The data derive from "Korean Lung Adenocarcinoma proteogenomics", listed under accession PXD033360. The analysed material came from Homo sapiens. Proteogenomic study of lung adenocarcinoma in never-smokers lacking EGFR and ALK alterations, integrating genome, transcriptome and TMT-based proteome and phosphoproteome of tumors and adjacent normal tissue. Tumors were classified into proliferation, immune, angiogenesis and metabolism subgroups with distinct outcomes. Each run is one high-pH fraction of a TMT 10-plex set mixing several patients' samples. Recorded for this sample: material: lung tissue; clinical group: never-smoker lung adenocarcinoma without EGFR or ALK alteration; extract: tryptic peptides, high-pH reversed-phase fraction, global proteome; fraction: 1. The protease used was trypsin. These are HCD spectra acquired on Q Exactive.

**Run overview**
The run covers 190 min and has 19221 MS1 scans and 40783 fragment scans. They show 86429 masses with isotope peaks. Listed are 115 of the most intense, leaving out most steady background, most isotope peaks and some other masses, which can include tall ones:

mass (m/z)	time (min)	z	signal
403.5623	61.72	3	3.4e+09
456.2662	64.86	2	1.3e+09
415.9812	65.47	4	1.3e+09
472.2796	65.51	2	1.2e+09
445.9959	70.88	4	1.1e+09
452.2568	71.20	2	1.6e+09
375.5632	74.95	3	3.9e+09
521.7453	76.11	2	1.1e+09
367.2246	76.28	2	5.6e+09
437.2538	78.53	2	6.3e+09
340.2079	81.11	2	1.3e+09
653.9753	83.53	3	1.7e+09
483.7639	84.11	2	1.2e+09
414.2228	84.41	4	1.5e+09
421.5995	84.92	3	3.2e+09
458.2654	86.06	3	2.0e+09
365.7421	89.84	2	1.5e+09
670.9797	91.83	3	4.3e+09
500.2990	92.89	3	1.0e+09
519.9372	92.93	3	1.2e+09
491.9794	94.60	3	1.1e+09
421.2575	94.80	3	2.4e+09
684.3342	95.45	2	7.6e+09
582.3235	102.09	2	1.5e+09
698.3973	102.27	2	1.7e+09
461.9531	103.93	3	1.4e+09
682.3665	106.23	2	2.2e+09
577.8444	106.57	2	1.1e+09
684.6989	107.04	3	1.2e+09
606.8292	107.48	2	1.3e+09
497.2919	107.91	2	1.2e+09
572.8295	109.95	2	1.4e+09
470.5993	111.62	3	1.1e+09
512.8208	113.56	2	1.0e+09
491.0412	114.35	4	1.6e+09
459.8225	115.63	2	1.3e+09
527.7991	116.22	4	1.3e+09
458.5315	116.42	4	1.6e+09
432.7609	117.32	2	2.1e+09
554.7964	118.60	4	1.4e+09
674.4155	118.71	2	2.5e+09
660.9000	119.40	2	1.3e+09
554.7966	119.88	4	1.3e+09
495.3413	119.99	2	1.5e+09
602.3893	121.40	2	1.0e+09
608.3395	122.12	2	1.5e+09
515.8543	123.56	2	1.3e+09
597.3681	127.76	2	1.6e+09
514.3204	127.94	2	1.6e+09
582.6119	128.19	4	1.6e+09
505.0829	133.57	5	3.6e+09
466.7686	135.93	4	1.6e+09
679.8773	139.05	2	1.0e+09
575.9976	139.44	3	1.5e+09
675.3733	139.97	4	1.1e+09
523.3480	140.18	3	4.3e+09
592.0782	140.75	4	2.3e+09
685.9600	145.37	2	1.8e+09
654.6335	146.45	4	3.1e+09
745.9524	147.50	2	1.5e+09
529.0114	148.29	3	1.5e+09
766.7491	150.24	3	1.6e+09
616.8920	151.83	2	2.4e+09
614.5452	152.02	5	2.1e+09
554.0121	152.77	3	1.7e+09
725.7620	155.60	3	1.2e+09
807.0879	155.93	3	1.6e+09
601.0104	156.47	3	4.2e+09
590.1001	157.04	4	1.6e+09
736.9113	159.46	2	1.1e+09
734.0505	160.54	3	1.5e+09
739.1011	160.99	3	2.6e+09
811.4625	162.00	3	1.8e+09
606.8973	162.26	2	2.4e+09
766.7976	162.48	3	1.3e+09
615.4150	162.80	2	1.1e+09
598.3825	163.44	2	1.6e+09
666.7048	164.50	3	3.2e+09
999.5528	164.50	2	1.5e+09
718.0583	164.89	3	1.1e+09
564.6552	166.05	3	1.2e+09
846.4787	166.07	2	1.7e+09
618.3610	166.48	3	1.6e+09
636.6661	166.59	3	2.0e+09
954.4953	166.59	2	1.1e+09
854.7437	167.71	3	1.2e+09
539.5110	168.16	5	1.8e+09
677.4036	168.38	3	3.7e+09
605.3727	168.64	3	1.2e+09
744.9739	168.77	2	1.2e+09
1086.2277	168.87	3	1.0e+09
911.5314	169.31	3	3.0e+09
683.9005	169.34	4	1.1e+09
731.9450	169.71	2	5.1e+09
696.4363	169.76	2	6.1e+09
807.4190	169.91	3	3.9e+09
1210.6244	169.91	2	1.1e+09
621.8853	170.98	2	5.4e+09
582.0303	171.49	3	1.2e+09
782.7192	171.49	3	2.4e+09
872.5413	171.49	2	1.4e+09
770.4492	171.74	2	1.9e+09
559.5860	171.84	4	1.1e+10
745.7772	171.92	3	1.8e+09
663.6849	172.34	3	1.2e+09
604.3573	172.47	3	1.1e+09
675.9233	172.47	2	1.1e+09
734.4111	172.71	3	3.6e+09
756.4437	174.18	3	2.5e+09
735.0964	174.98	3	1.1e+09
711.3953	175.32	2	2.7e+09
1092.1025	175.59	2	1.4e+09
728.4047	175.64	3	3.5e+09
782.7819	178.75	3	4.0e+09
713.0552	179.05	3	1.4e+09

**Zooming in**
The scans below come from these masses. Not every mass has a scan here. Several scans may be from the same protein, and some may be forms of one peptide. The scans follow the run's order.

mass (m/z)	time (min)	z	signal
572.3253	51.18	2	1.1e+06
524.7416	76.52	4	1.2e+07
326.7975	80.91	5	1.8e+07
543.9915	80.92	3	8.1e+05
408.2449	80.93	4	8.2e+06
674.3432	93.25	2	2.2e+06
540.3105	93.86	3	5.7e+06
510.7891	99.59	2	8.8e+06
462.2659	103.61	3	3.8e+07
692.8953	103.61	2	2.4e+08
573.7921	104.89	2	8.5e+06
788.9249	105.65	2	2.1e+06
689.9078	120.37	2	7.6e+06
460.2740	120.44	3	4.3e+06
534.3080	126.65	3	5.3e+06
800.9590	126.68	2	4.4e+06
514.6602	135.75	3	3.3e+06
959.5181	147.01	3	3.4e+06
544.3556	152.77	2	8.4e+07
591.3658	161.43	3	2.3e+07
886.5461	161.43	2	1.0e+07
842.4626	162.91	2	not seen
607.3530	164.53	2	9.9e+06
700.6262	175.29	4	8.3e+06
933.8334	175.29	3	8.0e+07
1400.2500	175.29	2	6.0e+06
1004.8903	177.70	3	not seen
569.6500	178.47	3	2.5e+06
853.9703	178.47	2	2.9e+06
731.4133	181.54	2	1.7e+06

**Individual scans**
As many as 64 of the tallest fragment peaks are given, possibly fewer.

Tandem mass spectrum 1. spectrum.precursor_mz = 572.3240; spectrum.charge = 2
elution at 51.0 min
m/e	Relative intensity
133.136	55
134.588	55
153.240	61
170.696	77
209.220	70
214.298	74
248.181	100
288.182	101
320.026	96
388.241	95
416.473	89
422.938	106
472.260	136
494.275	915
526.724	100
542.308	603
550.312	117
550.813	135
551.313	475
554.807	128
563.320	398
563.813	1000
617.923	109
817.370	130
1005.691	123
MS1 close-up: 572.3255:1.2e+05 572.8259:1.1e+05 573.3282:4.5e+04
Peaks accounted for: no assignments
Leading candidate: unidentified

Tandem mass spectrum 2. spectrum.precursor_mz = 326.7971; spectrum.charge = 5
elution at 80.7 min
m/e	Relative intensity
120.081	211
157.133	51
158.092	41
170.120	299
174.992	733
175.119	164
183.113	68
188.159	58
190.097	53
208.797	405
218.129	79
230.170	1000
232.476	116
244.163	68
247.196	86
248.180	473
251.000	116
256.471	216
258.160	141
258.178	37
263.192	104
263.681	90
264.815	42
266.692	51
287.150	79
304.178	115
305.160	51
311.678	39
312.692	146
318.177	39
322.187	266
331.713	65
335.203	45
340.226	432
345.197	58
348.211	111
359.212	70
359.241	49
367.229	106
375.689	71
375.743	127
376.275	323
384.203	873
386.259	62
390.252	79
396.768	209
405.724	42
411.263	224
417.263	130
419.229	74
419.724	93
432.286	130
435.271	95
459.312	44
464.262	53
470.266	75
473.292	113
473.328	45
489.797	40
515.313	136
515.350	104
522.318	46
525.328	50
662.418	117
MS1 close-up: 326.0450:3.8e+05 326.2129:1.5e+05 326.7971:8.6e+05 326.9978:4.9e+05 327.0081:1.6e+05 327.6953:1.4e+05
Peaks accounted for: y_1 +K[TMT6plex] = 376.28; y_2 2+ +R = 266.69; y_3 2+ +F = 340.23; y_4 2+ +I = 396.77; y_5 2+ +A = 432.29; y_6 2+ +D = 489.80; b_1 +[TMT6plex]-E = 359.21; b_2 +R = 515.31; b_2 2+ = 258.16; b_3 3+ +H = 218.13; b_4 2+ +D = 384.20; b_4 3+ = 256.47; b_5 2+ +A = 419.72; y_2-NH3 = 515.35; y_2-NH3 2+ = 258.18; y_3-NH3 = 662.42; y_3-NH3 2+ = 331.71; b_3-NH3 2+ = 318.18; b_4-NH3 2+ = 375.69; internal IFR = 417.26; imm F = 120.08; tag ion = 230.17
Leading candidate: [TMT6plex]-ERHDAIFRK[TMT6plex] (confidence 99%)
From: Eukaryotic translation initiation factor 4 gamma 2 (EIF4G2, P78344)

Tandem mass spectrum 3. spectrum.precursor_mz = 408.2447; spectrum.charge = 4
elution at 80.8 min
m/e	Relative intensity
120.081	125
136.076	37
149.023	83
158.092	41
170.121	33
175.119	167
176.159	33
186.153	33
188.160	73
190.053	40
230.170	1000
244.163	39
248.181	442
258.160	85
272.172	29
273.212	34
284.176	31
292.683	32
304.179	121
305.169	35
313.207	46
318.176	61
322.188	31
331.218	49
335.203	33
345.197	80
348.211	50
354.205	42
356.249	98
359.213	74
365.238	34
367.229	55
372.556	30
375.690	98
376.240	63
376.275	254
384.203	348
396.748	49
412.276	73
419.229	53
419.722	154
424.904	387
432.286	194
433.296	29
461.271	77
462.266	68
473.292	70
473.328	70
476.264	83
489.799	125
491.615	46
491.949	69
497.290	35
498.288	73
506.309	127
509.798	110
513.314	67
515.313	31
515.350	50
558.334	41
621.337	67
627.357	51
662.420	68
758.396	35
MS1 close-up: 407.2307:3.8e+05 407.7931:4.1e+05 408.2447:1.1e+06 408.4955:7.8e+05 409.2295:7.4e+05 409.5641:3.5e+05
Same neutral mass as scan 2, at another charge and at about the same time. Shared peaks include scan 2's b_1, b_2, b_2 2+, b_4 2+, b_5 2+, y_1, y_5 2+ and y_6 2+.
Peaks accounted for: y_1 +K[TMT6plex] = 376.28; y_5 2+ = 432.29; y_6 2+ +D = 489.80; y_7 2+ +H = 558.33; y_7 3+ = 372.56; b_1 +[TMT6plex]-E = 359.21; b_2 +R = 515.31; b_2 2+ = 258.16; b_4 2+ +HD = 384.20; b_5 2+ +A = 419.72; b_6 2+ +I = 476.26; y_2-NH3 = 515.35; y_3-NH3 = 662.42; b_2-NH3 = 498.29; b_3-NH3 2+ = 318.18; b_4-NH3 2+ = 375.69; a_1 = 331.22; imm F = 120.08; tag ion = 230.17
Leading candidate: [TMT6plex]-ERHDAIFRK[TMT6plex] (confidence 99%)
From: Eukaryotic translation initiation factor 4 gamma 2 (EIF4G2, P78344)

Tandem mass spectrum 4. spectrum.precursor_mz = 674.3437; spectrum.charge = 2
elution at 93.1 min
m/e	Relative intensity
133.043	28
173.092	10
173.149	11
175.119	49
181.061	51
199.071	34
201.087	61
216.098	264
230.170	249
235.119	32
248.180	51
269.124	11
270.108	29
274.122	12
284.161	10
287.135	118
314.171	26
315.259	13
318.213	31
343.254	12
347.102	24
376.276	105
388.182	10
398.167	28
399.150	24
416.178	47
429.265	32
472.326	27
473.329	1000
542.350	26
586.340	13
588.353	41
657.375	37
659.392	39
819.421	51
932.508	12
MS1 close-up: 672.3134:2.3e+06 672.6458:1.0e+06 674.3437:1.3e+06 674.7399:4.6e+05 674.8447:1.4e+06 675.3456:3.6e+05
Peaks accounted for: y_1 +K[TMT6plex] = 376.28; y_2 +P = 473.33; y_3 +D = 588.35; y_4 +A = 659.39; y_5 +C[Carbamidomethyl] = 819.42; y_6 +L = 932.51; b_2 +SQ = 216.10; b_3 +A = 287.14; b_4 +E = 416.18; b_2-NH3 = 199.07; b_3-H2O = 269.12; b_3-NH3 = 270.11; b_4-H2O = 398.17; b_4-NH3 = 399.15; a_4 = 388.18; internal AE-CO = 173.09; internal AE = 201.09; internal LC[Carbamidomethyl] = 274.12; internal AEL = 314.17; internal C[Carbamidomethyl]AD = 347.10; imm C(cam) = 133.04; tag ion = 230.17
Leading candidate: SQAELC[Carbamidomethyl]ADPK[TMT6plex] (confidence 99%)
From: C-C motif chemokine 21 (CCL21, O00585)

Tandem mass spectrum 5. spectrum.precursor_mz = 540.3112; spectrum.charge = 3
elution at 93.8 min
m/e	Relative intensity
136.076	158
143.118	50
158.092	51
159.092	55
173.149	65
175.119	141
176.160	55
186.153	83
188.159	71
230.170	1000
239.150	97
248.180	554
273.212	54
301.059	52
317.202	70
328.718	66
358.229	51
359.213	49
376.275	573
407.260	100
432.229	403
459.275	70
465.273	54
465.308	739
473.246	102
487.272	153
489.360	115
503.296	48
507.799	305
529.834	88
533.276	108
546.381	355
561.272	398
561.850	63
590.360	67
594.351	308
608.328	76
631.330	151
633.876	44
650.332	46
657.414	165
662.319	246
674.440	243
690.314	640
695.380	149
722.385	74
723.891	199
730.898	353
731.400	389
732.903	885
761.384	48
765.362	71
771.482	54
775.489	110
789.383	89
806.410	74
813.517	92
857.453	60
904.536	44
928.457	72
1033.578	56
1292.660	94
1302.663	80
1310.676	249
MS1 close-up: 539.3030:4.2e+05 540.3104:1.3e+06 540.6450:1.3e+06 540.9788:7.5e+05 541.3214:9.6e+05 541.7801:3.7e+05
Peaks accounted for: y_1 +K[TMT6plex] = 376.28; y_2 +L = 489.36; y_3 +G = 546.38; y_4 +Q = 674.44; y_6 2+ +VR = 465.31; y_7 2+ +E = 529.83; y_8 2+ +E = 594.35; b_1 +[TMT6plex]-S = 317.20; b_2 +D = 432.23; b_3 +E = 561.27; b_4 +E = 690.31; b_5 +V = 789.38; b_6 2+ +R = 473.25; y_4-NH3 = 657.41; y_5-NH3 = 813.52; y_5-NH3 2+ = 407.26; b_6-NH3 = 928.46; a_3 = 533.28; a_4 = 662.32; a_5 = 761.38; tag ion = 230.17
Leading candidate: [TMT6plex]-SDEEVRQGLK[TMT6plex] (confidence 99%)
From: Glutaredoxin-3 (GLRX3, O76003)

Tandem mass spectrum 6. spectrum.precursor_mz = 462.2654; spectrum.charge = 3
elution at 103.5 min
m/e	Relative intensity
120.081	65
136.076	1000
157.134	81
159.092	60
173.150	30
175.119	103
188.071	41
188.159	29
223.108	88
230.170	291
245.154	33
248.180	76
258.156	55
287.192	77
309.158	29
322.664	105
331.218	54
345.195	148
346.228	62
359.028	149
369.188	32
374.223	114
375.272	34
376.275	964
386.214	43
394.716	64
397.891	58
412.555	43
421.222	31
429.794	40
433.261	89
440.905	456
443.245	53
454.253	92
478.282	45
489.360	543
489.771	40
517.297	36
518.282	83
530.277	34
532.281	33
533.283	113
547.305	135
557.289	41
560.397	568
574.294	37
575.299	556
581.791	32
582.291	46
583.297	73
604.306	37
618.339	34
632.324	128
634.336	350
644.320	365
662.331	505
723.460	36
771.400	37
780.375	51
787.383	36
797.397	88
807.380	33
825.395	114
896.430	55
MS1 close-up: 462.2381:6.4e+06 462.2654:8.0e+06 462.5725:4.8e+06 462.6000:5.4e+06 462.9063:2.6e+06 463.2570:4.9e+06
Peaks accounted for: y_1 +K[TMT6plex] = 376.28; y_2 +I = 489.36; y_3 +A = 560.40; y_4 +Y = 723.46; b_1 +[TMT6plex]-G = 287.19; b_2 +S = 374.22; b_4 +SN = 575.30; b_5 +S = 662.33; b_6 +Y = 825.40; b_7 +A = 896.43; y_6-NH3 2+ = 454.25; b_3-H2O = 443.25; b_4-H2O = 557.29; b_5-H2O = 644.32; b_6-H2O = 807.38; a_2 = 346.23; a_3 = 433.26; a_4 = 547.31; a_5 = 634.34; a_6 = 797.40; imm Y = 136.08; tag ion = 230.17
Leading candidate: [TMT6plex]-GSSNSYAIK[TMT6plex] (confidence 99%)
From: Small ribosomal subunit protein uS7 (RPS5, P46782)

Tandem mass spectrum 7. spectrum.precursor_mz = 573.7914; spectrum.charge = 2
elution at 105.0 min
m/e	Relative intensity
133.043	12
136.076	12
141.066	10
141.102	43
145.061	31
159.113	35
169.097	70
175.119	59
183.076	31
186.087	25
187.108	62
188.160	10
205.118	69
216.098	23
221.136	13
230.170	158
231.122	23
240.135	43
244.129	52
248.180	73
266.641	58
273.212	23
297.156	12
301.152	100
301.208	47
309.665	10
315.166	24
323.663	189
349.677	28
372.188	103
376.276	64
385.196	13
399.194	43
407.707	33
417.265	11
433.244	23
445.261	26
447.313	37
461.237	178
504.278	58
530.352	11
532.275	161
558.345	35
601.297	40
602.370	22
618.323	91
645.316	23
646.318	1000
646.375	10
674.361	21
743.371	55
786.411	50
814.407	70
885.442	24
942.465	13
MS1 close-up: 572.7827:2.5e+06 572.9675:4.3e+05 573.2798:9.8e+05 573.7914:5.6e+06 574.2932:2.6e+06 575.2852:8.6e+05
Peaks accounted for: y_2 +SV = 205.12; b_1 +[TMT6plex]-A = 301.21; b_2 +C[Carbamidomethyl] = 461.24; b_3 +A = 532.28; b_4 +N = 646.32; b_5 +P = 743.37; b_6 +A = 814.41; b_7 +A = 885.44; b_8 +G = 942.47; y_2-H2O = 187.11; y_3-H2O = 244.13; y_4-H2O = 315.17; a_1 = 273.21; a_2 = 433.24; a_3 = 504.28; a_4 = 618.32; a_6 = 786.41; internal PA-CO = 141.10; internal GS = 145.06; internal PA = 169.10; internal AN = 186.09; internal AGS = 216.10; internal PAA = 240.14; internal PAAG = 297.16; imm C(cam) = 133.04; tag ion = 230.17
Leading candidate: [TMT6plex]-AC[Carbamidomethyl]ANPAAGSV (confidence 99%)
From: Phosphoglycerate kinase 1 (PGK1, P00558)

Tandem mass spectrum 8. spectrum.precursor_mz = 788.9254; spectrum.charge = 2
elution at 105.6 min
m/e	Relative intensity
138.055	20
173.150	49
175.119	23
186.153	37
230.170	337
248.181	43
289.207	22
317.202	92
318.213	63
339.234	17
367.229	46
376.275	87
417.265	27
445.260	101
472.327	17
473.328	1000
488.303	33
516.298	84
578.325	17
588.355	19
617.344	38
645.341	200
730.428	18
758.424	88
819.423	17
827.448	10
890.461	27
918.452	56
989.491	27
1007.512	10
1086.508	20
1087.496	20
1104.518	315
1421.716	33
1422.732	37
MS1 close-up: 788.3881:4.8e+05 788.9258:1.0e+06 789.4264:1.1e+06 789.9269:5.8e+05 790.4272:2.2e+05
Compared with scan 4, this peptide measures about 229.16 Da heavier. Recurring here: scan 4's y_1, y_2, y_3 and y_5. Shifted by that mass: that scan's b_2 to 445.26, b_3 to 516.30, b_4 to 645.34.
Peaks accounted for: y_1 +K[TMT6plex] = 376.28; y_2 +P = 473.33; y_3 +D = 588.36; y_5 +C[Carbamidomethyl]A = 819.42; b_1 +[TMT6plex]-S = 317.20; b_2 +Q = 445.26; b_3 +A = 516.30; b_4 +E = 645.34; b_5 +L = 758.42; b_6 +C[Carbamidomethyl] = 918.45; b_7 +A = 989.49; b_8 +D = 1104.52; b_8-H2O = 1086.51; b_8-NH3 = 1087.50; a_1 = 289.21; a_2 = 417.27; a_3 = 488.30; a_4 = 617.34; a_5 = 730.43; a_6 = 890.46; tag ion = 230.17
Leading candidate: [TMT6plex]-SQAELC[Carbamidomethyl]ADPK[TMT6plex] (confidence 99%)
From: C-C motif chemokine 21 (CCL21, O00585)

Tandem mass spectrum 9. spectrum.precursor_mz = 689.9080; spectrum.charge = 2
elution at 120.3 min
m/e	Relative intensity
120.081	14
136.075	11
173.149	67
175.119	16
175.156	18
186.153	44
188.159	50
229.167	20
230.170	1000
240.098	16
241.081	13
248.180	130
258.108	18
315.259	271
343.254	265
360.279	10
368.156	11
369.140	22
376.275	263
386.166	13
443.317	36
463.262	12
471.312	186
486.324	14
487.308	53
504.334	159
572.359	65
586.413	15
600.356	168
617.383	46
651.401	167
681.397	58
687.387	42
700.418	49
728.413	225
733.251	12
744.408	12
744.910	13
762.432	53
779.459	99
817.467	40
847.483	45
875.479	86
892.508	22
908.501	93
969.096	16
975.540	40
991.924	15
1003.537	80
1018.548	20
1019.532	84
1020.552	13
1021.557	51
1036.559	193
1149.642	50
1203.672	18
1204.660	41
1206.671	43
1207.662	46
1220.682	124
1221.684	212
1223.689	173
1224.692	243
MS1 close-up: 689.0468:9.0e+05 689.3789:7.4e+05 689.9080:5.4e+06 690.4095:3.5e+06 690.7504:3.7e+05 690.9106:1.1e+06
Peaks accounted for: y_1 +K[TMT6plex] = 376.28; y_2 +Q = 504.33; y_3 +F = 651.40; y_4 +Q = 779.46; y_5 +E = 908.50; y_6 +Q = 1036.56; b_1 +[TMT6plex]-I = 343.25; b_2 +Q = 471.31; b_3 +E = 600.36; b_4 +Q = 728.41; b_5 +F = 875.48; b_6 +Q = 1003.54; y_2-H2O = 486.32; y_2-NH3 = 487.31; y_4-NH3 = 762.43; y_6-H2O = 1018.55; y_6-NH3 = 1019.53; a_1 = 315.26; a_2 = 443.32; a_3 = 572.36; a_4 = 700.42; a_5 = 847.48; a_6 = 975.54; parent-NH3 2+ = 681.40; internal QE-H2O = 240.10; internal QE = 258.11; internal QEQ-H2O = 368.16; internal QEQ = 386.17; imm F = 120.08; tag ion = 230.17
Leading candidate: [TMT6plex]-IQEQFQK[TMT6plex] (confidence 99%)
From: NudC domain-containing protein 3 (NUDCD3, Q8IVD9)

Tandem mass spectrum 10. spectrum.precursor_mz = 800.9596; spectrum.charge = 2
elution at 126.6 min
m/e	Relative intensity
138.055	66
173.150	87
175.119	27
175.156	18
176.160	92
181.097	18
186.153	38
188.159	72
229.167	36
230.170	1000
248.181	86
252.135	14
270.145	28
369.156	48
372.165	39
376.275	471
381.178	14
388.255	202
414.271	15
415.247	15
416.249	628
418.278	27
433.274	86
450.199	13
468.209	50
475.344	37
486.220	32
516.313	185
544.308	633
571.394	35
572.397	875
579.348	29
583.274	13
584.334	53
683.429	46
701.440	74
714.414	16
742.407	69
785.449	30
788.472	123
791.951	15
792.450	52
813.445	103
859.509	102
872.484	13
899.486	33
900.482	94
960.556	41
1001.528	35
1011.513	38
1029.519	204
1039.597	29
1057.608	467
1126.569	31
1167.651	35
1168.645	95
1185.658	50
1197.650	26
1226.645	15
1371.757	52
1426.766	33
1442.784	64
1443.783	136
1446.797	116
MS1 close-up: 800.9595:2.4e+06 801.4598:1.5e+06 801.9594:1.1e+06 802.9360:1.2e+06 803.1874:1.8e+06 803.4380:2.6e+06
Peaks accounted for: y_1 +K[TMT6plex] = 376.28; y_2 +V = 475.34; y_3 +P = 572.40; y_4 +E = 701.44; y_5 +S = 788.47; y_6 +A = 859.51; y_7 +T = 960.56; y_8 +P = 1057.61; y_9 +Q = 1185.66; b_1 +[TMT6plex]-W = 416.25; b_2 +Q = 544.31; b_4 +PT = 742.41; b_5 +A = 813.45; b_6 +S = 900.48; b_7 +E = 1029.52; b_8 +P = 1126.57; y_4-H2O = 683.43; y_8-H2O = 1039.60; y_9-H2O = 1167.65; y_9-NH3 = 1168.65; y_9-H2O 2+ = 584.33; b_7-H2O = 1011.51; a_1 = 388.26; a_2 = 516.31; a_4 = 714.41; a_5 = 785.45; a_6 = 872.48; a_7 = 1001.53; parent-H2O 2+ = 791.95; parent-NH3 2+ = 792.45; internal PTA-H2O = 252.14; internal PTA = 270.15; internal PTASE = 486.22; internal PTASEP = 583.27; tag ion = 230.17
Leading candidate: [TMT6plex]-WQPTASEPVK[TMT6plex] (confidence 99%)
From: Cytokine-like nuclear factor N-PAC (GLYR1, Q49A26)

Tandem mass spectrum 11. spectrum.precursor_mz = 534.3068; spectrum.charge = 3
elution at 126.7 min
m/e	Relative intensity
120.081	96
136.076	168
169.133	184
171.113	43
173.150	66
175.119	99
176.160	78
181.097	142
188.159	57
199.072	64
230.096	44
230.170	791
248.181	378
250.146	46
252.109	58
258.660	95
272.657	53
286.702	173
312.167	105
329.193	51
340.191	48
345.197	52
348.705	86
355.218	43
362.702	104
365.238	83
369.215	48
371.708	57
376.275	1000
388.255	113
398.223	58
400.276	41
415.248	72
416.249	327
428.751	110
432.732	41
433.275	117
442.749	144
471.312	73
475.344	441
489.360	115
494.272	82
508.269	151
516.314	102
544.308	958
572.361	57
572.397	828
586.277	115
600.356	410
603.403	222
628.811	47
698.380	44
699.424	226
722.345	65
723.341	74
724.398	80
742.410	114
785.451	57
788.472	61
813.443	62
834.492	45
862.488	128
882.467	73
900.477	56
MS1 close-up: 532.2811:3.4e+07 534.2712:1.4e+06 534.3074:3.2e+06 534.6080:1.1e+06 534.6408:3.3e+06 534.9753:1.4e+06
Same neutral mass as scan 10, in a different charge state and at about the same time. The peaks in common include scan 10's b_2, b_4, b_5, b_6, y_1, y_2, y_3 and y_5.
Peaks accounted for: y_1 +K[TMT6plex] = 376.28; y_2 +V = 475.34; y_3 +P = 572.40; y_3 2+ = 286.70; y_5 +SE = 788.47; b_1 +[TMT6plex]-W = 416.25; b_2 +Q = 544.31; b_4 +PT = 742.41; b_5 +A = 813.44; b_6 +S = 900.48; b_4-H2O = 724.40; b_6-H2O = 882.47; a_1 = 388.26; a_2 = 516.31; a_5 = 785.45; tag ion = 230.17
Leading candidate: [TMT6plex]-WQPTASEPVK[TMT6plex] (confidence 99%)
From: Cytokine-like nuclear factor N-PAC (GLYR1, Q49A26)

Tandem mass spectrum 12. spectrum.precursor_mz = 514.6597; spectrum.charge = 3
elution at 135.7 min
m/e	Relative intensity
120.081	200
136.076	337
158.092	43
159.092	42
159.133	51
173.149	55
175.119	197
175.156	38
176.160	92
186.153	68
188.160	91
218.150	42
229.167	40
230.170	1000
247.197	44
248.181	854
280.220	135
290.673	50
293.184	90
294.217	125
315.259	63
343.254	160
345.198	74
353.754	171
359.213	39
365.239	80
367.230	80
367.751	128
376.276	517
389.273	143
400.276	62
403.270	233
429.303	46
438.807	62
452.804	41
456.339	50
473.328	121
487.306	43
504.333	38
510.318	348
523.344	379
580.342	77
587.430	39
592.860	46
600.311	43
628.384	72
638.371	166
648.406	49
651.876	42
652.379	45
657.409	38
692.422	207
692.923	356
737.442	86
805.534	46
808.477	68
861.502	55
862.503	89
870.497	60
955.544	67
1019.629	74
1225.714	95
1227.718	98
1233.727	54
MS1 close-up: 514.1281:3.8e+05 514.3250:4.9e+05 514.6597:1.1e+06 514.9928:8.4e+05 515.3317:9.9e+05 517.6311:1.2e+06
Peaks accounted for: y_1 +K[TMT6plex] = 376.28; y_2 +F = 523.34; y_3 +D = 638.37; y_4 +V = 737.44; y_5 +A = 808.48; y_6 +F = 955.54; b_1 +[TMT6plex]-K[TMT6plex] = 587.43; b_1 2+ = 294.22; b_2 2+ +F = 367.75; b_3 +A = 805.53; b_3 2+ = 403.27; b_4 2+ +V = 452.80; b_5 +D = 1019.63; b_5 2+ = 510.32; imm F = 120.08; tag ion = 230.17
Leading candidate: [TMT6plex]-K[TMT6plex]FAVDFK[TMT6plex] (confidence 99%)
From: Inositol polyphosphate 1-phosphatase (INPP1, P49441)

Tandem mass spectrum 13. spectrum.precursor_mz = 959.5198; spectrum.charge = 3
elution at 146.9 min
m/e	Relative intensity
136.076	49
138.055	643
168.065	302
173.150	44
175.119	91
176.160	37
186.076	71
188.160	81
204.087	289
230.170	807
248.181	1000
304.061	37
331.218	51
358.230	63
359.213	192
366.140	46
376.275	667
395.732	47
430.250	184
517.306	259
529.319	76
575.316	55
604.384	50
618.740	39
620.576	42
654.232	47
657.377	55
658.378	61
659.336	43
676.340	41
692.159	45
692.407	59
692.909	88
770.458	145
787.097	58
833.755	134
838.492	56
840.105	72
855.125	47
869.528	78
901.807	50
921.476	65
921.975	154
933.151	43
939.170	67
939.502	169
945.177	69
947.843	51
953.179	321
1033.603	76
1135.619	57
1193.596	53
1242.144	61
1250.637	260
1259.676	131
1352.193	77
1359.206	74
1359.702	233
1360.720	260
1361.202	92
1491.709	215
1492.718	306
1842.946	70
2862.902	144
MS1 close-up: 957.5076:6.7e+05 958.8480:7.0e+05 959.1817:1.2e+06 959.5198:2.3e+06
Peaks accounted for: y_1 +K[TMT6plex] = 376.28; y_3 +LD = 604.38; y_6 +LC[Carbamidomethyl]R = 1033.60; y_6 2+ = 517.31; b_1 +[TMT6plex]-E = 359.21; b_2 +A = 430.25; b_3 +V = 529.32; b_4 +Q = 657.38; b_5 +L = 770.46; b_6 +V = 869.53; b_14 2+ = 921.48; y_9-NH3 = 1359.70; a_1 = 331.22; parent-NH3 3+ = 953.18; tag ion = 230.17; b_4 isotope = 658.38; b_14 2+ isotope = 921.98
Leading candidate: [TMT6plex]-EAVQLVNTREEVEDLC[Carbamidomethyl]RLDK[TMT6plex] picked at isotope +2 (confidence 85%)
From: Delta-1-pyrroline-5-carboxylate synthase (ALDH18A1, P54886)

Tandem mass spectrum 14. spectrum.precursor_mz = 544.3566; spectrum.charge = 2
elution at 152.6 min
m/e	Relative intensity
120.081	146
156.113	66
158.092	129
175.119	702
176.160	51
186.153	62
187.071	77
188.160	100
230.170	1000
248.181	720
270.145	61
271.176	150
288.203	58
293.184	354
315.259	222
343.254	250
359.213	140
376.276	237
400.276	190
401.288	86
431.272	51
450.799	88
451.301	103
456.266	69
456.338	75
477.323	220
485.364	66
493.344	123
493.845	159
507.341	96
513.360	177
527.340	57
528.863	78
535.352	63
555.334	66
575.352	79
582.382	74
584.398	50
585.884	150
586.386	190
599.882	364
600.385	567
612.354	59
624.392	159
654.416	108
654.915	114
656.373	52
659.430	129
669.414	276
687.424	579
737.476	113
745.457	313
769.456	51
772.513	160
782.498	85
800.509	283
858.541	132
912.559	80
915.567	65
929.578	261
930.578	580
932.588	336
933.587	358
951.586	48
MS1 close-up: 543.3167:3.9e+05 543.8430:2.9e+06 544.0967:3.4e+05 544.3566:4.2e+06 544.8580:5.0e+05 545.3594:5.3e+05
Peaks accounted for: y_1 +R = 175.12; y_2 +I = 288.20; y_3 +L = 401.29; y_5 +SS = 575.35; y_7 +GI = 745.46; b_1 +[TMT6plex]-L = 343.25; b_2 +G = 400.28; b_3 +I = 513.36; b_5 +SS = 687.42; b_6 +L = 800.51; y_1-NH3 = 158.09; y_2-NH3 = 271.18; b_4-H2O = 582.38; b_5-H2O = 669.41; b_6-H2O = 782.50; a_1 = 315.26; a_3 = 485.36; a_5 = 659.43; a_6 = 772.51; parent-H2O 2+ = 535.35; tag ion = 230.17
Leading candidate: [TMT6plex]-LGISSLIR (confidence 95%)
From: Glycogen debranching enzyme (AGL, P35573)

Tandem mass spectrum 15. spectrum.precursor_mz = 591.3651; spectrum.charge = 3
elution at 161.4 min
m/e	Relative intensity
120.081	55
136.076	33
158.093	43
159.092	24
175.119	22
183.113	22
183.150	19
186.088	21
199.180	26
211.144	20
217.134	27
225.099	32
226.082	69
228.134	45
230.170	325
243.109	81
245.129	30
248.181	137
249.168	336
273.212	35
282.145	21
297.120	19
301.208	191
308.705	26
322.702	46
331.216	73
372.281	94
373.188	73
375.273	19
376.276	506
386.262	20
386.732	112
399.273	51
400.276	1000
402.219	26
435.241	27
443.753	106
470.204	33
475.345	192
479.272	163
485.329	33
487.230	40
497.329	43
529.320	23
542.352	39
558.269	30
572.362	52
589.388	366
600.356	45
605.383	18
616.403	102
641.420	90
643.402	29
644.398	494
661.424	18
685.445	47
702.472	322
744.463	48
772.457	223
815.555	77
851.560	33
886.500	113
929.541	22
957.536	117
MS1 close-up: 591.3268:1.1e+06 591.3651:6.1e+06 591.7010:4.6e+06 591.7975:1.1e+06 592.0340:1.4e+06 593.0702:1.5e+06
Peaks accounted for: y_1 +K[TMT6plex] = 376.28; y_2 +V = 475.35; y_3 +N = 589.39; y_4 +L = 702.47; y_5 +I = 815.56; b_1 +[TMT6plex]-A = 301.21; b_2 +V = 400.28; b_3 +P = 497.33; b_4 +F = 644.40; b_5 +Q = 772.46; b_6 +N = 886.50; b_7 +A = 957.54; y_3-NH3 = 572.36; y_4-NH3 = 685.45; a_1 = 273.21; a_2 = 372.28; a_4 = 616.40; a_5 = 744.46; a_7 = 929.54; internal NA-CO = 158.09; internal NA = 186.09; internal PF-CO = 217.13; internal LN = 228.13; internal QN = 243.11; internal PF = 245.13; internal PFQ = 373.19; internal PFQN = 487.23; internal PFQNA = 558.27; imm F = 120.08; tag ion = 230.17
Leading candidate: [TMT6plex]-AVPFQNAILNVK[TMT6plex] (confidence 99%)
From: ADP-ribosylation factor-like protein 15 (ARL15, Q9NXU5)

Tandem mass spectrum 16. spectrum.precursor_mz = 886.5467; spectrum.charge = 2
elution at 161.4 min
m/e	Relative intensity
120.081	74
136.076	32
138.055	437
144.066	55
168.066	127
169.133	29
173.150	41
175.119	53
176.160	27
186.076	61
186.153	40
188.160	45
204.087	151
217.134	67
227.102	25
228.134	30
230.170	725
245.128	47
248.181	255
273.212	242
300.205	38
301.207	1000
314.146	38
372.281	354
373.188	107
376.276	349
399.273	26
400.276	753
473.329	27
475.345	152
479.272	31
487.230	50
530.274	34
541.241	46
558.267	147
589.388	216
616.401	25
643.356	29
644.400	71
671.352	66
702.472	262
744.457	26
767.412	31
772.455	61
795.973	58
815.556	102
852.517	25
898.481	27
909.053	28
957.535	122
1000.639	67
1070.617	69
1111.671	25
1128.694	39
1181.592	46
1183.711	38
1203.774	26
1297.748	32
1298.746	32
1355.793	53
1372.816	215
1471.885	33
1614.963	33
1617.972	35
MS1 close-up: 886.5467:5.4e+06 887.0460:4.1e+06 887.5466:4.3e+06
The same neutral mass as scan 15, at another charge and at about the same time. The peaks in common include scan 15's b_4, b_5, b_7, y_1, y_2, y_3, y_4 and y_5.
Peaks accounted for: y_1 +K[TMT6plex] = 376.28; y_2 +V = 475.35; y_3 +N = 589.39; y_4 +L = 702.47; y_5 +I = 815.56; y_7 +NA = 1000.64; y_8 +Q = 1128.69; y_10 +PF = 1372.82; y_11 +V = 1471.89; b_1 +[TMT6plex]-A = 301.21; b_2 +V = 400.28; b_4 +PF = 644.40; b_5 +Q = 772.46; b_7 +NA = 957.54; b_8 +I = 1070.62; b_9 +L = 1183.71; b_10 +N = 1297.75; y_8-NH3 = 1111.67; y_10-NH3 = 1355.79; a_1 = 273.21; a_2 = 372.28; a_4 = 616.40; a_5 = 744.46; internal PF-CO = 217.13; internal LN = 228.13; internal PF = 245.13; internal QNA = 314.15; internal PFQ = 373.19; internal PFQN = 487.23; internal PFQNA = 558.27; internal PFQNAI = 671.35; imm F = 120.08; tag ion = 230.17; b_10 isotope = 1298.75
Leading candidate: [TMT6plex]-AVPFQNAILNVK[TMT6plex] (confidence 99%)
From: ADP-ribosylation factor-like protein 15 (ARL15, Q9NXU5)

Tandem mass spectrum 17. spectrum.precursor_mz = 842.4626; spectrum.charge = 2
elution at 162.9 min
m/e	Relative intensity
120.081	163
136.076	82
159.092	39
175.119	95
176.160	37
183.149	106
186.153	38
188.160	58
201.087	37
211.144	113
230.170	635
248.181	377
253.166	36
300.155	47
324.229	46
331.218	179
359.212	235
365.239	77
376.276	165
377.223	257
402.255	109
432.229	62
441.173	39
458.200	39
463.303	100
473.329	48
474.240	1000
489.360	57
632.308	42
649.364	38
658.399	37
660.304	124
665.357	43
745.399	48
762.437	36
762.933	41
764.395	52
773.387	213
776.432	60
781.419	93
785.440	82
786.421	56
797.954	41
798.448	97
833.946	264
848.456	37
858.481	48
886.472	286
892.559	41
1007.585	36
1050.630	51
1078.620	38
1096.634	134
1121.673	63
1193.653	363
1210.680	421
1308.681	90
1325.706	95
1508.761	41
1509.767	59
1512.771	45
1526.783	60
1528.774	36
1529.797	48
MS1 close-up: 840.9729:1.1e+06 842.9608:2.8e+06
Peaks accounted for: y_7 = 798.45; y_11 = 1210.68; y_12 +N[Deamidated] = 1325.71; b_1 +[TMT6plex]-E = 359.21; b_2 +N[Deamidated] = 474.24; b_4 +GE = 660.30; b_5 +L = 773.39; b_6 +L = 886.47; b_12 2+ = 776.43; y_4-NH3 = 458.20; y_7-NH3 = 781.42; y_9-NH3 = 1007.59; y_11-NH3 = 1193.65; y_12-NH3 = 1308.68; a_1 = 331.22; a_4 = 632.31; a_6 = 858.48; parent-NH3 2+ = 833.95; internal LP-CO = 183.15; internal LP = 211.14; internal GEL = 300.16; internal LLP = 324.23; tag ion = 230.17
Leading candidate: [TMT6plex]-EN[Deamidated]GELLPILRGEN (confidence 99%)
From: Glutaredoxin-3 (GLRX3, O76003)

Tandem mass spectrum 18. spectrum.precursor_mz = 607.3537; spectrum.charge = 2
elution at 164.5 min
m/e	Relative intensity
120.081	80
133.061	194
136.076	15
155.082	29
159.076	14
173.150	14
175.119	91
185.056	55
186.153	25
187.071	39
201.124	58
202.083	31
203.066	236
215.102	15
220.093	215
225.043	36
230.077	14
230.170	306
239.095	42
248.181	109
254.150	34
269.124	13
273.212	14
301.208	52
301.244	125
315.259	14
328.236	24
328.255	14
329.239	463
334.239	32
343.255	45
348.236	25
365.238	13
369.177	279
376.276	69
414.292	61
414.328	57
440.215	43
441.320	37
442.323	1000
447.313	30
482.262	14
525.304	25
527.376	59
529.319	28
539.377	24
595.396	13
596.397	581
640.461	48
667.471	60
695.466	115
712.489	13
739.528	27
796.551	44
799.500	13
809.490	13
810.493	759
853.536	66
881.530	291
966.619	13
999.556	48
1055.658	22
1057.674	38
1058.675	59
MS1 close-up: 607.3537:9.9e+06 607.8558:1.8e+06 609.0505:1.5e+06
Peaks accounted for: y_1 +N = 133.06; y_2 +S = 220.09; b_1 +[TMT6plex]-V = 329.24; b_2 +L = 442.32; b_3 +P = 539.38; b_4 +G = 596.40; b_5 +V = 695.47; b_6 +D = 810.49; b_7 +A = 881.53; y_2-H2O = 202.08; y_2-NH3 = 203.07; a_1 = 301.24; a_2 = 414.33; a_5 = 667.47; a_7 = 853.54; internal PG = 155.08; internal DA-CO = 159.08; internal DA = 187.07; internal LS = 201.12; internal VD = 215.10; internal PGV = 254.15; internal PGVD = 369.18; internal PGVDA = 440.22; tag ion = 230.17
Leading candidate: [TMT6plex]-VLPGVDALSN (confidence 99%)
From: Phosphoglycerate kinase 1 (PGK1, P00558)

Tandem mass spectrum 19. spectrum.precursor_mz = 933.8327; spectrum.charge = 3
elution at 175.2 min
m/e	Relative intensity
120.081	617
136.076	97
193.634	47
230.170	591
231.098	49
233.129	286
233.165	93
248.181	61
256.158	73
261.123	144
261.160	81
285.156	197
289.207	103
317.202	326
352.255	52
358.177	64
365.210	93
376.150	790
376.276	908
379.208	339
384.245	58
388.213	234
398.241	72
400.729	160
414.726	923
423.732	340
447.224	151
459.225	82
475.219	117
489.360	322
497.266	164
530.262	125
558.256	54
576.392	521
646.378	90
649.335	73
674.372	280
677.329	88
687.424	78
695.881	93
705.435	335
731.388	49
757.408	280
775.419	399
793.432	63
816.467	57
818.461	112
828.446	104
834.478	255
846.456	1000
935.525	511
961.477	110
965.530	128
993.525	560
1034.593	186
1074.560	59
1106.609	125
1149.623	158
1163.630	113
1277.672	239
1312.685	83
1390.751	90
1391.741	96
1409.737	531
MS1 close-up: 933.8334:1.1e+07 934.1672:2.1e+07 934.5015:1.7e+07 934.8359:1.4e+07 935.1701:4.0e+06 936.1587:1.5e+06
Peaks accounted for: y_1 +K[TMT6plex] = 376.28; y_2 +I = 489.36; y_3 +S = 576.39; y_4 +E = 705.44; y_5 +E = 834.48; y_6 +T = 935.53; y_7 +V = 1034.59; y_8 +D = 1149.62; y_9 +Y = 1312.69; y_10 +P = 1409.74; b_1 +[TMT6plex]-S = 317.20; b_4 +PPY = 674.37; b_5 +T = 775.42; b_6 +A = 846.46; b_7 +F = 993.53; b_8 +L = 1106.61; b_9 +G = 1163.63; b_10 +N = 1277.67; b_11 +L = 1390.75; y_4-H2O = 687.42; y_5-H2O = 816.47; b_5-H2O = 757.41; b_6-H2O = 828.45; a_1 = 289.21; a_4 = 646.38; a_6 = 818.46; a_7 = 965.53; internal TE = 231.10; internal PY-CO = 233.13; internal FL-CO = 233.17; internal PY = 261.12; internal FL = 261.16; internal LGN = 285.16; internal PPY = 358.18; internal PYD = 376.15; internal LGNL = 398.24; internal PPYT = 459.23; internal PYDV = 475.22; internal PPYTA = 530.26; internal PPYTAF = 677.33; imm F = 120.08; imm Y = 136.08; tag ion = 230.17
Leading candidate: [TMT6plex]-SPPYTAFLGNLPYDVTEESIK[TMT6plex] (confidence 99%)
From: Eukaryotic translation initiation factor 4B (EIF4B, P23588)

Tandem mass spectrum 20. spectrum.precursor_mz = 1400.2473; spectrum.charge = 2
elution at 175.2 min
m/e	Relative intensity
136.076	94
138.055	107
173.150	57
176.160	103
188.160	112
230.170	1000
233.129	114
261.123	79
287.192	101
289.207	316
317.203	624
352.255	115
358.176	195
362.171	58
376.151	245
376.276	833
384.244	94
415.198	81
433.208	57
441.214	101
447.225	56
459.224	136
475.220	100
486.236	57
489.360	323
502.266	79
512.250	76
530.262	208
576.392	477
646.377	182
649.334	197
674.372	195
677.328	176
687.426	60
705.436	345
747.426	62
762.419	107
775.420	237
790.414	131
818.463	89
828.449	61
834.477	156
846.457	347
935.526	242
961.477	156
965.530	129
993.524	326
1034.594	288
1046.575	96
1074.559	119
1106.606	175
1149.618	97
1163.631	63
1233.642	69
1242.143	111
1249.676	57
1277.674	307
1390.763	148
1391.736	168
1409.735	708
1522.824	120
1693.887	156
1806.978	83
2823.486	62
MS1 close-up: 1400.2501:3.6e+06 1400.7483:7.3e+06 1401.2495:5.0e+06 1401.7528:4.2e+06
The same neutral mass as scan 19, in a different charge state and at about the same time. Recurring here: scan 19's y_2, y_3, y_4, y_5, y_6, y_7, y_8 and y_10.
Peaks accounted for: y_1 +K[TMT6plex] = 376.28; y_2 +I = 489.36; y_3 +S = 576.39; y_4 +E = 705.44; y_5 +E = 834.48; y_6 +T = 935.53; y_7 +V = 1034.59; y_8 +D = 1149.62; y_10 +PY = 1409.74; y_11 +L = 1522.82; y_13 +GN = 1693.89; y_14 +L = 1806.98; y_20 2+ = 1242.14; b_1 +[TMT6plex]-S = 317.20; b_4 +PPY = 674.37; b_5 +T = 775.42; b_6 +A = 846.46; b_7 +F = 993.52; b_8 +L = 1106.61; b_9 +G = 1163.63; b_10 +N = 1277.67; b_11 +L = 1390.76; y_4-H2O = 687.43; y_20-NH3 2+ = 1233.64; b_6-H2O = 828.45; a_1 = 289.21; a_4 = 646.38; a_5 = 747.43; a_6 = 818.46; a_7 = 965.53; a_10 = 1249.68; parent-NH3 2+ = 1391.74; internal PY-CO = 233.13; internal PY = 261.12; internal PPY = 358.18; internal PYT = 362.17; internal PYD = 376.15; internal PYTA = 433.21; internal PPYT = 459.22; internal PYDV = 475.22; internal PPYTA = 530.26; internal PPYTAF = 677.33; imm Y = 136.08; tag ion = 230.17
Leading candidate: [TMT6plex]-SPPYTAFLGNLPYDVTEESIK[TMT6plex] (confidence 99%)
From: Eukaryotic translation initiation factor 4B (EIF4B, P23588)

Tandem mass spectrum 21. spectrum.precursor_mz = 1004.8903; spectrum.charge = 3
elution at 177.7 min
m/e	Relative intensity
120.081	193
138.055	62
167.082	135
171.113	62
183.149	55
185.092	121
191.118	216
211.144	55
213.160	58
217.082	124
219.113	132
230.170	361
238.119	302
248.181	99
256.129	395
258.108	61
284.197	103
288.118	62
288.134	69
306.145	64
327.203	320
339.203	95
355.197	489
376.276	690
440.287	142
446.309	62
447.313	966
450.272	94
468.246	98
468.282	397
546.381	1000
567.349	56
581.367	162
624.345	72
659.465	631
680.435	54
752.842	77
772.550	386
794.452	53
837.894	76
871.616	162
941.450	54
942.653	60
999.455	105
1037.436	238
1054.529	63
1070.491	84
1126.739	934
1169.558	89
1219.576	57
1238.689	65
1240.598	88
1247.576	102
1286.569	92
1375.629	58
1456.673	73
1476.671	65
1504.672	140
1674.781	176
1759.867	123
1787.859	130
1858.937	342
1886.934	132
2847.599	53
Peaks accounted for: y_1 +K[TMT6plex] = 376.28; y_2 +A = 447.31; y_3 +V = 546.38; y_4 +I = 659.47; y_5 +L = 772.55; y_6 +V = 871.62; y_7 +A = 942.65; y_9 +PS = 1126.74; b_2 +AF = 219.11; b_3 +S = 306.15; b_9 = 1037.44; b_11 +PL = 1247.58; b_12 +Q = 1375.63; b_13 +E = 1504.67; b_13 2+ = 752.84; b_15 +LG = 1674.78; b_15 2+ = 837.89; b_16 +L = 1787.86; b_17 +V = 1886.93; b_3-H2O = 288.13; a_2 = 191.12; a_11 = 1219.58; a_13 = 1476.67; a_16 = 1759.87; a_17 = 1858.94; internal PS-H2O = 167.08; internal LG = 171.11; internal PL-CO = 183.15; internal PS = 185.09; internal PL = 211.14; internal LV = 213.16; internal SE = 217.08; internal PSA-H2O = 238.12; internal PSA = 256.13; internal QE = 258.11; internal LGL = 284.20; internal SEA = 288.12; internal PLQ = 339.20; internal VPSA = 355.20; internal PLQE = 468.25; internal PSAVL = 468.28; internal PSAVLI = 581.37; imm F = 120.08; tag ion = 230.17
Leading candidate: AFSEADMERPLQELGLVPSAVLIVAK[TMT6plex] (confidence 99%)
From: UBX domain-containing protein 1 (UBXN1, Q04323)

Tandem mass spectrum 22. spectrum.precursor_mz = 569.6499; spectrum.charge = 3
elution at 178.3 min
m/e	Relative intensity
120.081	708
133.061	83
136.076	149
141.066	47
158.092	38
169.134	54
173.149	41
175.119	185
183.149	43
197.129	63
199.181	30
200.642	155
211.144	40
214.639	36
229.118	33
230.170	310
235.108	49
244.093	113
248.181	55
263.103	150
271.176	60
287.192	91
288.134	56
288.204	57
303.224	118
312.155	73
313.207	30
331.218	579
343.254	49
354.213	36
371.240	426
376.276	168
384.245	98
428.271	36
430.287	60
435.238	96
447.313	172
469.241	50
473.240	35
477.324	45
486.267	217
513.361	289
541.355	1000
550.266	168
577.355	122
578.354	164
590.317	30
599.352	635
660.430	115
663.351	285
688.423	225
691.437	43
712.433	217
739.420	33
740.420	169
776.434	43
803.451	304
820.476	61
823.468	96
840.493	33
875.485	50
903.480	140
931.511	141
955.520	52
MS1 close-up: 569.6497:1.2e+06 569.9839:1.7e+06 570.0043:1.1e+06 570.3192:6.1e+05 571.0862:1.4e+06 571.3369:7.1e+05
Peaks accounted for: y_1 +R = 175.12; y_2 +L = 288.20; y_3 +M[Oxidation] = 435.24; y_4 +D = 550.27; y_5 +I = 663.35; y_6 +I = 776.43; b_1 +[TMT6plex]-T = 331.22; b_2 +P = 428.27; b_3 +L = 541.36; b_4 +F = 688.42; b_5 +D = 803.45; b_6 +Q = 931.51; y_1-NH3 = 158.09; y_2-NH3 = 271.18; y_3-CH4SO = 371.24; y_4-CH4SO = 486.27; y_5-CH4SO = 599.35; y_6-CH4SO = 712.43; y_7-CH4SO = 840.49; y_8-CH4SO = 955.52; a_1 = 303.22; a_3 = 513.36; a_4 = 660.43; internal PL-CO = 183.15; internal PL = 211.14; internal ID = 229.12; internal FD-CO = 235.11; internal DQ = 244.09; internal FD = 263.10; internal PLFD = 473.24; imm F = 120.08; tag ion = 230.17
Leading candidate: [TMT6plex]-TPLFDQIIDM[Oxidation]LR (confidence 99%)
From: Delta-1-pyrroline-5-carboxylate synthase (ALDH18A1, P54886)

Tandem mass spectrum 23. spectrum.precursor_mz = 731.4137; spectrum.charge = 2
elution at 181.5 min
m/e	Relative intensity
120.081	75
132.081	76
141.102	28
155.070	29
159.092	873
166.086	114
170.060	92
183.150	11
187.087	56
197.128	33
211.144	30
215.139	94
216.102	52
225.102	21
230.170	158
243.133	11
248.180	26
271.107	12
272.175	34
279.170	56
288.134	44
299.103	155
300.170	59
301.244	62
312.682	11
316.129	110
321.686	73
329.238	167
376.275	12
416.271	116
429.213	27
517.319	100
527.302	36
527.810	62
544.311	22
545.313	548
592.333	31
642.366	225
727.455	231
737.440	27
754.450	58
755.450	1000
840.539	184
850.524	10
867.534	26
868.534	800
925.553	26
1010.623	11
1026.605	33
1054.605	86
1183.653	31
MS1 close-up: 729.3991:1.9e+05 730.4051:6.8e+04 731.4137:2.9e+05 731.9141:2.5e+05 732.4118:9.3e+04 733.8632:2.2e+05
Peaks accounted for: y_1 +F = 166.09; y_2 +L = 279.17; b_1 +[TMT6plex]-V = 329.24; b_2 +S = 416.27; b_3 +E = 545.31; b_4 +P = 642.37; b_5 +L = 755.45; b_6 +L = 868.53; b_7 +W = 1054.61; b_8 +E = 1183.65; b_3-H2O = 527.30; b_5-H2O = 737.44; b_6-H2O = 850.52; a_1 = 301.24; a_3 = 517.32; a_5 = 727.46; a_6 = 840.54; internal PL-CO = 183.15; internal PL = 211.14; internal EL-CO = 215.14; internal EL = 243.13; internal LW-CO = 272.18; internal WE-CO = 288.13; internal LW = 300.17; internal WE = 316.13; internal LWE = 429.21; imm F = 120.08; imm W = 159.09; tag ion = 230.17
Leading candidate: [TMT6plex]-VSEPLLWELF (confidence 99%)
From: Splicing factor 3B subunit 4 (SF3B4, Q15427)

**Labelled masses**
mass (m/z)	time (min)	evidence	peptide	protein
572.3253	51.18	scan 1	unknown	-
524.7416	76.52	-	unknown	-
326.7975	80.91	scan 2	[TMT6plex]-ERHDAIFRK[TMT6plex]	EIF4G2
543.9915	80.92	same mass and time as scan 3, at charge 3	[TMT6plex]-ERHDAIFRK[TMT6plex]	EIF4G2
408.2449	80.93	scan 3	[TMT6plex]-ERHDAIFRK[TMT6plex]	EIF4G2
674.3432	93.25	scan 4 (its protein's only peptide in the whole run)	SQAELC[Carbamidomethyl]ADPK[TMT6plex]	CCL21 (rests on one peptide)
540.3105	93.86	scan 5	[TMT6plex]-SDEEVRQGLK[TMT6plex]	GLRX3
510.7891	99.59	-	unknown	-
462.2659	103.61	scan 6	[TMT6plex]-GSSNSYAIK[TMT6plex]	RPS5
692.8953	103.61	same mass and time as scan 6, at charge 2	[TMT6plex]-GSSNSYAIK[TMT6plex]	RPS5
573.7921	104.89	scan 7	[TMT6plex]-AC[Carbamidomethyl]ANPAAGSV	PGK1
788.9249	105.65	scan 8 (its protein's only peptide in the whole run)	[TMT6plex]-SQAELC[Carbamidomethyl]ADPK[TMT6plex]	CCL21 (rests on one peptide)
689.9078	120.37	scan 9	[TMT6plex]-IQEQFQK[TMT6plex]	NUDCD3
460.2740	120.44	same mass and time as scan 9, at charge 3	[TMT6plex]-IQEQFQK[TMT6plex]	NUDCD3
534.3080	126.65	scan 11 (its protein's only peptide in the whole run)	[TMT6plex]-WQPTASEPVK[TMT6plex]	GLYR1 (rests on one peptide)
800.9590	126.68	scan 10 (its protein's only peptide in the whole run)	[TMT6plex]-WQPTASEPVK[TMT6plex]	GLYR1 (rests on one peptide)
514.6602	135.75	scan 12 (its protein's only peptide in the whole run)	[TMT6plex]-K[TMT6plex]FAVDFK[TMT6plex]	INPP1 (rests on one peptide)
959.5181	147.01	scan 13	[TMT6plex]-EAVQLVNTREEVEDLC[Carbamidomethyl]RLDK[TMT6plex] picked at isotope +2	ALDH18A1
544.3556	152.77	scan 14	[TMT6plex]-LGISSLIR	AGL
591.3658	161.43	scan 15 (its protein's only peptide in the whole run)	[TMT6plex]-AVPFQNAILNVK[TMT6plex]	ARL15 (rests on one peptide)
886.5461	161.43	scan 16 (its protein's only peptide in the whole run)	[TMT6plex]-AVPFQNAILNVK[TMT6plex]	ARL15 (rests on one peptide)
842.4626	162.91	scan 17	[TMT6plex]-EN[Deamidated]GELLPILRGEN	GLRX3
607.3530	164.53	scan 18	[TMT6plex]-VLPGVDALSN	PGK1
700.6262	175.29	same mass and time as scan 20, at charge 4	[TMT6plex]-SPPYTAFLGNLPYDVTEESIK[TMT6plex]	EIF4B
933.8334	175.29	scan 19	[TMT6plex]-SPPYTAFLGNLPYDVTEESIK[TMT6plex]	EIF4B
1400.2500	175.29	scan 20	[TMT6plex]-SPPYTAFLGNLPYDVTEESIK[TMT6plex]	EIF4B
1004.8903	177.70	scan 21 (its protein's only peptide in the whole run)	AFSEADMERPLQELGLVPSAVLIVAK[TMT6plex]	UBXN1 (rests on one peptide)
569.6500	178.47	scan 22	[TMT6plex]-TPLFDQIIDM[Oxidation]LR	ALDH18A1
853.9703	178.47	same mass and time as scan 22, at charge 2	[TMT6plex]-TPLFDQIIDM[Oxidation]LR	ALDH18A1
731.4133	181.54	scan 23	[TMT6plex]-VSEPLLWELF	SF3B4

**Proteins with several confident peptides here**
- Scans 5 and 17: 2 peptides of Glutaredoxin-3 (GLRX3, O76003). These scans cover residues 183-192 and 323-335 of its 335 residues.
- Scans 7 and 18: 2 peptides of Phosphoglycerate kinase 1 (PGK1, P00558). These scans cover residues 107-116 and 407-416 of its 417 residues.
- Scans 13 and 22: 2 peptides of Delta-1-pyrroline-5-carboxylate synthase (ALDH18A1, P54886). These scans cover residues 531-550 and 627-638 of its 795 residues.